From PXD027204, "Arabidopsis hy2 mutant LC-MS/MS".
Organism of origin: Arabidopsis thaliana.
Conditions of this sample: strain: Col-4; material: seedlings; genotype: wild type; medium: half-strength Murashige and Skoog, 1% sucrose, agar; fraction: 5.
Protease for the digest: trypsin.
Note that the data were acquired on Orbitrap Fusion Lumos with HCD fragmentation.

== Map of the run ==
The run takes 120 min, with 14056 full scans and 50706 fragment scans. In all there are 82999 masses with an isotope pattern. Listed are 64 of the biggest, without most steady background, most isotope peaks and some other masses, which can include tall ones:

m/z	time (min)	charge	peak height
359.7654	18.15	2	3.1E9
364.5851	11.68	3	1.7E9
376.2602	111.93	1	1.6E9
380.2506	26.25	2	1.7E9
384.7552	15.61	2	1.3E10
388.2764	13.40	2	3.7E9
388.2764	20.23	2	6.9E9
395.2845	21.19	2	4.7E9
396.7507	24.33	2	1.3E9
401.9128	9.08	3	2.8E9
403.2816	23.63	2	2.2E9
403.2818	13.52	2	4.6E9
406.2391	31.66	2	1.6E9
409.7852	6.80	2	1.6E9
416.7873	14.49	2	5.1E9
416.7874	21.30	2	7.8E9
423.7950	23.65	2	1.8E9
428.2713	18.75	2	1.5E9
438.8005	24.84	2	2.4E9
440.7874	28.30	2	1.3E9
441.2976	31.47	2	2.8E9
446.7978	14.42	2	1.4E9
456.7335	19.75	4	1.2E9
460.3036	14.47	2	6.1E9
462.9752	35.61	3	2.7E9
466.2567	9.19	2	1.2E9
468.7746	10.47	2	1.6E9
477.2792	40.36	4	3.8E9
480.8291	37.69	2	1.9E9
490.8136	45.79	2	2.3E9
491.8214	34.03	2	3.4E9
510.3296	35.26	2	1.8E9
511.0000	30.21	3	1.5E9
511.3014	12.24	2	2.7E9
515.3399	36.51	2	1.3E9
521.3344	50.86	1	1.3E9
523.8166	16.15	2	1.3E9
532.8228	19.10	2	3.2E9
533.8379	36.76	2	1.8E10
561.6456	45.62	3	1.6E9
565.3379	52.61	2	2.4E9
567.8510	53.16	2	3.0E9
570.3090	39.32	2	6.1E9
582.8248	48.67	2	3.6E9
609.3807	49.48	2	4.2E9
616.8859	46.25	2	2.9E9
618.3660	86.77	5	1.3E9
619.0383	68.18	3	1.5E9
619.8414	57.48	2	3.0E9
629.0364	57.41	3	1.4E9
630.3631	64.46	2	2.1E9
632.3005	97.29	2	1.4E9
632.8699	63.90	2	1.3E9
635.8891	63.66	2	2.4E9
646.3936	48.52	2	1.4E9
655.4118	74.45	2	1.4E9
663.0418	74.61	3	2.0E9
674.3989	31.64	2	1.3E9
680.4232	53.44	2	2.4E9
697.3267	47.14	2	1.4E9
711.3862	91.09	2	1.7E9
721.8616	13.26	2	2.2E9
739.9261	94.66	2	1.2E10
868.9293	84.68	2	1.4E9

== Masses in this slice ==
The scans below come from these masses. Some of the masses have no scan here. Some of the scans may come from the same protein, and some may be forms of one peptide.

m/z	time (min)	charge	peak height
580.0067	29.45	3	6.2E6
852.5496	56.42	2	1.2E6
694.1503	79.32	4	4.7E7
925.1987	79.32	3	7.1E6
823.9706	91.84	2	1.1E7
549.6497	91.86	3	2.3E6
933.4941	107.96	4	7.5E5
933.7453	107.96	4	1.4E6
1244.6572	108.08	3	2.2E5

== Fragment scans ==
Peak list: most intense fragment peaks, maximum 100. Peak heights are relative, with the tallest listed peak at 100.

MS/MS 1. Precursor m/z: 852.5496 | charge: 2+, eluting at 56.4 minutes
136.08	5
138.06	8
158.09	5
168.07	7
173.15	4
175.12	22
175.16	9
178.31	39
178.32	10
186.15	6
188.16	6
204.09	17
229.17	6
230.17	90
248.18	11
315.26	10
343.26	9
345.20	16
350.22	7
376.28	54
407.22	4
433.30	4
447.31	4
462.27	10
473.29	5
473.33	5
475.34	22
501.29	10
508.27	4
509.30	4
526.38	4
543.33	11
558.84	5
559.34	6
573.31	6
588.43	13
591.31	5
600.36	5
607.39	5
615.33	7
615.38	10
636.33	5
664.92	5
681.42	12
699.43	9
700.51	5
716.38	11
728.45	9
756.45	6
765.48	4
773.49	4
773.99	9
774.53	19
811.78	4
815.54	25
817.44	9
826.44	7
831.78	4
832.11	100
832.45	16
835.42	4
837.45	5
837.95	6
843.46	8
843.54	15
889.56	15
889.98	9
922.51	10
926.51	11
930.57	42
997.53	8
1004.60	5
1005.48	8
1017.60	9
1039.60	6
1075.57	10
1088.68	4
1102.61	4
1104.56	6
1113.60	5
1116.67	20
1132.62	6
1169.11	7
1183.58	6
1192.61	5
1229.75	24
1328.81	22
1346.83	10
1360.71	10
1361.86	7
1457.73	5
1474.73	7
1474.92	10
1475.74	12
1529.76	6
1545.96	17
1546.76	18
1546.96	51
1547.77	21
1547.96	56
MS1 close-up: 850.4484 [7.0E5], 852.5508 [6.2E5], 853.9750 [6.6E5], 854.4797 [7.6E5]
Annotated peaks:
376.28 y1
475.34 y2
588.43 y3
774.53 y5
889.56 y6
681.42 y8++
343.26 b1
700.51 b2
815.54 b3
930.57 b4
1017.60 b5
509.30 b5++
1116.67 b6
558.84 b6++
1229.75 b7
615.38 b7++
1328.81 b8
664.92 b8++
315.26 a1
1088.68 a6
843.54 precursor-H2O++
230.17 cleaved tag
559.34 b6++ isotope
Interpretation: [TMT6plex]-IK[TMT6plex]DDSVLVK[TMT6plex] (0.99)
Source protein: Polyprotein of EF-Ts, chloroplastic (PETs, Q9SZD6)

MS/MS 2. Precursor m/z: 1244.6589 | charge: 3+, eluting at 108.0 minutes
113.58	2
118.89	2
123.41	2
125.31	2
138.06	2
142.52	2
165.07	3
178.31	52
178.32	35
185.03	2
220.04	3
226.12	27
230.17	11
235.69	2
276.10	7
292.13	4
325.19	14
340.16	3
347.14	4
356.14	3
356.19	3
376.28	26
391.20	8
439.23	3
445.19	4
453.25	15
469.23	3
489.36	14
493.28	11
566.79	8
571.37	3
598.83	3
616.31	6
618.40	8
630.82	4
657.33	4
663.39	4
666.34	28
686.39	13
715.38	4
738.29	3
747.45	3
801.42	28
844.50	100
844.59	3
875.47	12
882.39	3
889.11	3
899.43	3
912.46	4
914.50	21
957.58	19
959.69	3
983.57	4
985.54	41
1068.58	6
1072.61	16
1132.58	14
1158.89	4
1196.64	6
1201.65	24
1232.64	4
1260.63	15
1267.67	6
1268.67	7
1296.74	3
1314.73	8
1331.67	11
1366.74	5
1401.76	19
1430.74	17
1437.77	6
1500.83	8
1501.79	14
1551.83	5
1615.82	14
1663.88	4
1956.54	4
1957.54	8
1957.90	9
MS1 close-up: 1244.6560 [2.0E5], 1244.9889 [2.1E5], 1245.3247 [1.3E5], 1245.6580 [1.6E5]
Annotated peaks:
376.28 y1
489.36 y2
618.40 y3
747.45 y4
844.50 y5
957.58 y6
1072.61 y7
1201.65 y8
1314.73 y9
1401.76 y10
1500.83 y11
571.37 b3
686.39 b4
801.42 b5
914.50 b6
985.54 b7
1132.58 b8
1260.63 b9
1331.67 b10
1430.74 b11
1501.79 b12
1615.82 b13
1068.58 b8-CH4SO
1196.64 b9-CH4SO
1267.67 b10-CH4SO
1366.74 b11-CH4SO
1232.64 a9
226.12 internal PQ
276.10 internal M[Oxidation]Q
292.13 internal QY
325.19 internal PQV
340.16 internal NPQ
347.14 internal AM[Oxidation]Q
356.14 internal PEE
356.19 internal QVQ
391.20 internal VQY
439.23 internal NPQV
445.19 internal SIED
453.25 internal PQVQ
469.23 internal IPEE
616.31 internal PQVQY
715.38 internal PQVQYV
230.17 cleaved tag
1268.67 b10-CH4SO isotope
Interpretation: [TMT6plex]-ELVDDLAM[Oxidation]QAVANPQVQYVSIEDIPEEIK[TMT6plex] as its M+1 isotope (0.98)
Source protein: Polyprotein of EF-Ts, chloroplastic (PETs, Q9SZD6)

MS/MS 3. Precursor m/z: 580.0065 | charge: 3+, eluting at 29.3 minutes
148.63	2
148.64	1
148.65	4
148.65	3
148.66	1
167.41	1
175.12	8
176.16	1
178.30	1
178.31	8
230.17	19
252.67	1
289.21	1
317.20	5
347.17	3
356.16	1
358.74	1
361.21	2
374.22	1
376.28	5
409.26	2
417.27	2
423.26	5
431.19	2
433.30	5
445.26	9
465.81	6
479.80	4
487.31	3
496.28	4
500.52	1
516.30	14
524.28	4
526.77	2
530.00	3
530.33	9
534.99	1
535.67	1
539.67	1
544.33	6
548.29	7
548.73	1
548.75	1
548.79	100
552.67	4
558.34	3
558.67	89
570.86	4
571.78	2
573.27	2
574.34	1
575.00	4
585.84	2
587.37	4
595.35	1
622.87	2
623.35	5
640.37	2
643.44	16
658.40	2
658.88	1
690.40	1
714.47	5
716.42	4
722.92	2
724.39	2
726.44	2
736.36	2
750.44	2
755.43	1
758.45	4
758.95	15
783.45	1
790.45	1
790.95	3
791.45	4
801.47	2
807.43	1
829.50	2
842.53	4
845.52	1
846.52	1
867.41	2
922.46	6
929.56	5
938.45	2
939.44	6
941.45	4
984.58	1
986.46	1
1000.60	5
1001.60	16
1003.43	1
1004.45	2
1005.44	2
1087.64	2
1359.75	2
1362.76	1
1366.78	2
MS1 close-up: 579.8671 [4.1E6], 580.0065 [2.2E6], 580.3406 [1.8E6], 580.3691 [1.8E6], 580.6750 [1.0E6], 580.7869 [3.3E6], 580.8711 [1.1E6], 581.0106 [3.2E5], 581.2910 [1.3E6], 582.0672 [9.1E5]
Annotated peaks:
376.28 y1
252.67 y2++
690.40 y7++
358.74 b2++
845.52 b3
423.26 b3++
479.80 b4++
1087.64 b5
544.33 b5++
487.31 y2-NH3
587.37 y3-CH4SO
716.42 y4-CH4SO
829.50 y5-CH4SO
658.40 y7-CH4SO++
558.67 precursor-CH4SO+++
574.34 precursor-NH3+++
230.17 cleaved tag
846.52 b3 isotope
Interpretation: [TMT6plex]-EK[TMT6plex]EIEM[Oxidation]QK[TMT6plex] (0.90)
Source protein: Polyprotein of EF-Ts, chloroplastic (PETs, Q9SZD6)
Likely co-fragmented peptide: [TMT6plex]-SGAAPLGK[TMT6plex], charge 2, m/z 579.87; its peaks: b2 374.22, y2 433.30, b3 445.26, b4 516.30, y4 643.44, y5 714.47, b6 726.44, y7 842.53

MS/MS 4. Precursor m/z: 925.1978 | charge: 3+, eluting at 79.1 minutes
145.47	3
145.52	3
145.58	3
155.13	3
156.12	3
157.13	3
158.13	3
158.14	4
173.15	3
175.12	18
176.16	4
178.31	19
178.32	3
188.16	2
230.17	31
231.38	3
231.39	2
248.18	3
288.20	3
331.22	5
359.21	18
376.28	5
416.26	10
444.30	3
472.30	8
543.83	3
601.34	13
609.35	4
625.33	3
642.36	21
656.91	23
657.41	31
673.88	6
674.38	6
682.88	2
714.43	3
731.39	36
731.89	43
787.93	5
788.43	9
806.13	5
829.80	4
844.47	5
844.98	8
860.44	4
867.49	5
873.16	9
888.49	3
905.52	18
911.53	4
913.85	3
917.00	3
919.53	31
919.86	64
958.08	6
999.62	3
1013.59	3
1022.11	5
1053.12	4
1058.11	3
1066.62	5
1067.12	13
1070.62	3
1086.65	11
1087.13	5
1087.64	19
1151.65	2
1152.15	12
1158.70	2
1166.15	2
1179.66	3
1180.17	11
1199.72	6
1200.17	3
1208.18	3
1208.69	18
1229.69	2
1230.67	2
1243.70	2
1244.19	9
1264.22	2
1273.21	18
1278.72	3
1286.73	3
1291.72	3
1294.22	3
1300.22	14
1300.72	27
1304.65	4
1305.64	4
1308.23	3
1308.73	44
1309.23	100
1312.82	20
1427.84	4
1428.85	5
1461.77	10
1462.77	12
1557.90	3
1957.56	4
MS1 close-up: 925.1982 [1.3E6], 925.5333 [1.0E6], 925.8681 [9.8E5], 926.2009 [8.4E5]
Annotated peaks:
175.12 y1
288.20 y2
416.26 y3
642.36 y5
999.62 y6
1086.65 y7
543.83 y7++
1199.72 y8
1312.82 y9
656.91 y9++
1427.84 y10
714.43 y10++
1087.13 y14++
1151.65 y15++
1208.18 y16++
359.21 b1
472.30 b2
601.34 b3
860.44 b5
609.35 b6++
673.88 b7++
1461.77 b8
731.39 b8++
787.93 b9++
844.47 b10++
1066.62 b12++
1179.66 b14++
1243.70 b15++
625.33 y5-NH3
1058.11 b12-NH3++
1291.72 b16-NH3++
331.22 a1
444.30 a2
919.53 precursor-NH3+++
230.17 cleaved tag
657.41 y9++ isotope
674.38 b7++ isotope
731.89 b8++ isotope
788.43 b9++ isotope
844.98 b10++ isotope
919.86 precursor-NH3+++ isotope
1428.85 y10 isotope
1462.77 b8 isotope
Interpretation: [TMT6plex]-EIEMQK[TMT6plex]EDLLSK[TMT6plex]PEQIR (0.99)
Source protein: Polyprotein of EF-Ts, chloroplastic (PETs, Q9SZD6)

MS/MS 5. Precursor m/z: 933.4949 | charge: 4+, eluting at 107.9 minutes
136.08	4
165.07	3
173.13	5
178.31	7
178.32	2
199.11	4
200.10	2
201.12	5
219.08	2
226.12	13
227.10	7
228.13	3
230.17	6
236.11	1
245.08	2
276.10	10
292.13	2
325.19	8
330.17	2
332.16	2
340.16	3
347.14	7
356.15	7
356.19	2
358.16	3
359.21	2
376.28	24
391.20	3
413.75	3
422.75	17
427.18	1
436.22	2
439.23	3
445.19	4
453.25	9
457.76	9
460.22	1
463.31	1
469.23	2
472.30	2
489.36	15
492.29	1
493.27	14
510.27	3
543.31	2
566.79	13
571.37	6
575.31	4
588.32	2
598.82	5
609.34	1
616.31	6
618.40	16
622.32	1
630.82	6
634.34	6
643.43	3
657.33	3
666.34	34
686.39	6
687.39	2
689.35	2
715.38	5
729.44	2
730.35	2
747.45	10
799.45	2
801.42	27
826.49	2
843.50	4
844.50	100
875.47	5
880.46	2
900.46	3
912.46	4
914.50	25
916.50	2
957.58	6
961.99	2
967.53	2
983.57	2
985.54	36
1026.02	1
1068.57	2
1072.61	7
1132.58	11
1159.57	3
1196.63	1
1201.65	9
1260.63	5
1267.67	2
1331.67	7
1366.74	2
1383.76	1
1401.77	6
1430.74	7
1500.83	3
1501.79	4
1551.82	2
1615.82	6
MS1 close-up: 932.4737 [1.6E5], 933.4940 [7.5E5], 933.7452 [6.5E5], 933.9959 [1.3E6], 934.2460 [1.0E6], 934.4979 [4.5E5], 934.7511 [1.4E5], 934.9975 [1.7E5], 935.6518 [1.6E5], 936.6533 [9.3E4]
Annotated peaks:
376.28 y1
489.36 y2
618.40 y3
747.45 y4
844.50 y5
422.75 y5++
957.58 y6
1072.61 y7
1201.65 y8
1401.77 y10
1500.83 y11
359.21 b1
472.30 b2
571.37 b3
686.39 b4
801.42 b5
914.50 b6
985.54 b7
1132.58 b8
1260.63 b9
1331.67 b10
1430.74 b11
1501.79 b12
1615.82 b13
729.44 y4-H2O
826.49 y5-H2O
413.75 y5-H2O++
1383.76 y10-H2O
967.53 b7-H2O
1068.57 b8-CH4SO
1196.63 b9-CH4SO
1267.67 b10-CH4SO
1366.74 b11-CH4SO
1551.82 b13-CH4SO
173.13 internal SI-CO
199.11 internal PE-CO
200.10 internal QA
201.12 internal SI
219.08 internal AM[Oxidation]
226.12 internal PQ
227.10 internal PE
228.13 internal QV
245.08 internal ED
276.10 internal M[Oxidation]Q
292.13 internal QY
325.19 internal PQV
330.17 internal SIE
332.16 internal LAM[Oxidation]
340.16 internal NPQ
347.14 internal AM[Oxidation]Q
356.15 internal PEE
356.19 internal QVQ
358.16 internal IED
391.20 internal VQY
439.23 internal NPQV
445.19 internal SIED
453.25 internal PQVQ
460.22 internal LAM[Oxidation]Q
469.23 internal IPEE
616.31 internal PQVQY
715.38 internal PQVQYV
136.08 Imm-Y
230.17 cleaved tag
Interpretation: [TMT6plex]-ELVDDLAM[Oxidation]QAVANPQVQYVSIEDIPEEIK[TMT6plex] (0.99)
Source protein: Polyprotein of EF-Ts, chloroplastic (PETs, Q9SZD6)

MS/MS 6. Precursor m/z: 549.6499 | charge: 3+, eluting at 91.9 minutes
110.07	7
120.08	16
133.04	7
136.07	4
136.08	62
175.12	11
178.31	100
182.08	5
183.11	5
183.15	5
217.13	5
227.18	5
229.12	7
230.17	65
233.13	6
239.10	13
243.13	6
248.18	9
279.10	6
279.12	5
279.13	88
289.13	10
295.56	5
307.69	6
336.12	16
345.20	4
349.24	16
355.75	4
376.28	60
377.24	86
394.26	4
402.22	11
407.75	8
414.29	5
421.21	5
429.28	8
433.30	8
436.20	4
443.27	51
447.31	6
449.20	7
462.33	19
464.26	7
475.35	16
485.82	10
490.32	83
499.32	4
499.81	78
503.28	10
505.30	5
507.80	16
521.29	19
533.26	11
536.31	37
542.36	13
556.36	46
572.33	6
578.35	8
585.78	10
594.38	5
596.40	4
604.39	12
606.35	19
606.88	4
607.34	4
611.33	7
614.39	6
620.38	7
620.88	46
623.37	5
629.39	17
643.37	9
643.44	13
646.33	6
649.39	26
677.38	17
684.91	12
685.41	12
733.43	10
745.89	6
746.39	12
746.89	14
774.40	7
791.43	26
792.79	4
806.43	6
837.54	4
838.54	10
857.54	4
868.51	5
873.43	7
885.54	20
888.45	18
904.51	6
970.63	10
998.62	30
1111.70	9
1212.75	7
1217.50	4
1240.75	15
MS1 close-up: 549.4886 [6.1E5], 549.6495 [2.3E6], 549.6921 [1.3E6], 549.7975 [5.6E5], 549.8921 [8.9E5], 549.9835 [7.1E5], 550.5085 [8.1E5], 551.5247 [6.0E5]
Annotated peaks:
182.08 y1
279.13 y2
614.39 b3
307.69 b3++
407.75 b5++
885.54 b6
443.27 b6++
998.62 b7
499.81 b7++
1111.70 b8
556.36 b8++
1240.75 b9
620.88 b9++
684.91 b10++
733.43 b11++
868.51 b6-NH3
857.54 a6
970.63 a7
1212.75 a9
136.08 Imm-Y
230.17 cleaved tag
685.41 b10++ isotope
Interpretation: [TMT6plex]-RLDSLALLEQPY (0.99)
Source protein: Polyprotein of EF-Ts, chloroplastic (PETs, Q9SZD6)

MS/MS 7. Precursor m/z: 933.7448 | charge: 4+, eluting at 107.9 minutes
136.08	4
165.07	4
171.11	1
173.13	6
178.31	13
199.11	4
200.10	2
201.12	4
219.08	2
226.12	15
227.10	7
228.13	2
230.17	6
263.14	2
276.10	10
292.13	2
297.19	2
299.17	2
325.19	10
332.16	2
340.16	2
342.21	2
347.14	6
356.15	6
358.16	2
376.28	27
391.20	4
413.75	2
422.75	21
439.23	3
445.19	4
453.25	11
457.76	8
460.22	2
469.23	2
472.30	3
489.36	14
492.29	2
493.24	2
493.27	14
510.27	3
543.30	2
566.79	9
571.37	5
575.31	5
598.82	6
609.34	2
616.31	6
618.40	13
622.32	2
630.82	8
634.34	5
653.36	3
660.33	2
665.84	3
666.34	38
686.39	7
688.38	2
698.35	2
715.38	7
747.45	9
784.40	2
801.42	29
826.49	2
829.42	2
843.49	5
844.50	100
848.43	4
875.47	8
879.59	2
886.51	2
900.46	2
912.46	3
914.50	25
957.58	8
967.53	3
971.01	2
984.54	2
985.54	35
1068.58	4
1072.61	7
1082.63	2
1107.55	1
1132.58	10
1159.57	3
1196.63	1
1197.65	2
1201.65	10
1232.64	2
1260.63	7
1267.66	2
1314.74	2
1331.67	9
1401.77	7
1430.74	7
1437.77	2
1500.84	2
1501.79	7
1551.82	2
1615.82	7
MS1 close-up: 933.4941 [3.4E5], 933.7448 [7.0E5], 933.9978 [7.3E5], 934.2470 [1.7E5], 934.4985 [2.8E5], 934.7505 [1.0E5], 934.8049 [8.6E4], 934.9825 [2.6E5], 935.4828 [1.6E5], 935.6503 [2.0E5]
Annotated peaks:
376.28 y1
489.36 y2
618.40 y3
747.45 y4
844.50 y5
422.75 y5++
957.58 y6
1072.61 y7
1201.65 y8
1314.74 y9
1401.77 y10
1500.84 y11
472.30 b2
571.37 b3
686.39 b4
801.42 b5
914.50 b6
985.54 b7
1132.58 b8
1260.63 b9
1331.67 b10
1430.74 b11
1501.79 b12
1615.82 b13
826.49 y5-H2O
413.75 y5-H2O++
967.53 b7-H2O
1068.58 b8-CH4SO
1196.63 b9-CH4SO
1551.82 b13-CH4SO
886.51 a6
1232.64 a9
171.11 internal AV
173.13 internal SI-CO
199.11 internal PE-CO
200.10 internal QA
201.12 internal SI
219.08 internal AM[Oxidation]
226.12 internal PQ
227.10 internal PE
228.13 internal QV
263.14 internal YV
276.10 internal M[Oxidation]Q
292.13 internal QY
299.17 internal QAV
325.19 internal PQV
340.16 internal NPQ
347.14 internal AM[Oxidation]Q
356.15 internal PEE
358.16 internal IED
391.20 internal VQY
439.23 internal NPQV
445.19 internal SIED
453.25 internal PQVQ
460.22 internal LAM[Oxidation]Q
469.23 internal IPEE
616.31 internal PQVQY
715.38 internal PQVQYV
136.08 Imm-Y
230.17 cleaved tag
Interpretation: [TMT6plex]-ELVDDLAM[Oxidation]QAVANPQVQYVSIEDIPEEIK[TMT6plex] as its M+1 isotope (0.95)
Source protein: Polyprotein of EF-Ts, chloroplastic (PETs, Q9SZD6)

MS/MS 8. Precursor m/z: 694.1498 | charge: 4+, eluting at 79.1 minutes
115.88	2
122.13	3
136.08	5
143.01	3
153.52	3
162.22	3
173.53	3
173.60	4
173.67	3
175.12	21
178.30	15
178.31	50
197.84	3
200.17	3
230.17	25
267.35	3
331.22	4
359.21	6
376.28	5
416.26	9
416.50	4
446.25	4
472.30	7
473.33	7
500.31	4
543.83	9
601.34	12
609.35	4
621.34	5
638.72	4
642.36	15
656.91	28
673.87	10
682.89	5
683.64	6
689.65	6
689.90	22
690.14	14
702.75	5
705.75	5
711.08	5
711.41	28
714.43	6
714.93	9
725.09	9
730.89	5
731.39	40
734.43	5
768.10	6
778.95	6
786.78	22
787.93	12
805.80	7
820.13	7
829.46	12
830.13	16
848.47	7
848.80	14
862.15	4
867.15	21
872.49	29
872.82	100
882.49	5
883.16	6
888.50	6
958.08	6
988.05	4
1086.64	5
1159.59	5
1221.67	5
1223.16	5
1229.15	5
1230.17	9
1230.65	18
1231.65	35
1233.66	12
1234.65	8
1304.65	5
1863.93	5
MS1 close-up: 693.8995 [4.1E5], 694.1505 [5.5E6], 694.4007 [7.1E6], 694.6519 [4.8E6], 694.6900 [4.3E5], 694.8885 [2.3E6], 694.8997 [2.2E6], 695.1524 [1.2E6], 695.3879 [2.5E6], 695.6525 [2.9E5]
The same neutral mass as scan 4, at another charge and at about the same time. Recurring here: that scan's b9++, y1, y3, y5, y7, y7++, y9++ and y10++.
Annotated peaks:
175.12 y1
416.26 y3
642.36 y5
500.31 y6++
1086.64 y7
543.83 y7++
656.91 y9++
714.43 y10++
778.95 y11++
638.72 y12+++
725.09 y14+++
768.10 y15+++
805.80 y16+++
359.21 b1
472.30 b2
601.34 b3
609.35 b6++
673.87 b7++
731.39 b8++
787.93 b9++
711.41 b12+++
786.78 b14+++
829.46 b15+++
867.15 b16+++
331.22 a1
689.65 precursor-H2O++++
689.90 precursor-NH3++++
230.17 cleaved tag
690.14 precursor-NH3++++ isotope
714.93 y10++ isotope
Interpretation: [TMT6plex]-EIEMQK[TMT6plex]EDLLSK[TMT6plex]PEQIR (0.99)
Source protein: Polyprotein of EF-Ts, chloroplastic (PETs, Q9SZD6)

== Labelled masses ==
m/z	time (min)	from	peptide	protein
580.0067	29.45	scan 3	[TMT6plex]-EK[TMT6plex]EIEM[Oxidation]QK[TMT6plex]	PETs
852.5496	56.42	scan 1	[TMT6plex]-IK[TMT6plex]DDSVLVK[TMT6plex]	PETs
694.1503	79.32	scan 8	[TMT6plex]-EIEMQK[TMT6plex]EDLLSK[TMT6plex]PEQIR	PETs
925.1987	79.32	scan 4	[TMT6plex]-EIEMQK[TMT6plex]EDLLSK[TMT6plex]PEQIR	PETs
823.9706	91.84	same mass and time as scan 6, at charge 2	[TMT6plex]-RLDSLALLEQPY	PETs
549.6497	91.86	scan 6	[TMT6plex]-RLDSLALLEQPY	PETs
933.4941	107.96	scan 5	[TMT6plex]-ELVDDLAM[Oxidation]QAVANPQVQYVSIEDIPEEIK[TMT6plex]	PETs
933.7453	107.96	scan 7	[TMT6plex]-ELVDDLAM[Oxidation]QAVANPQVQYVSIEDIPEEIK[TMT6plex] as its M+1 isotope	PETs
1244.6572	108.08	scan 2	[TMT6plex]-ELVDDLAM[Oxidation]QAVANPQVQYVSIEDIPEEIK[TMT6plex] as its M+1 isotope	PETs

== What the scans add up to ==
- Scans 1, 2, 3, 4, 5, 6, 7 and 8: 5 peptides of Polyprotein of EF-Ts, chloroplastic (PETs, Q9SZD6). These scans cover residues 638-656, 667-678, 845-873 and 917-925 of its 953 residues.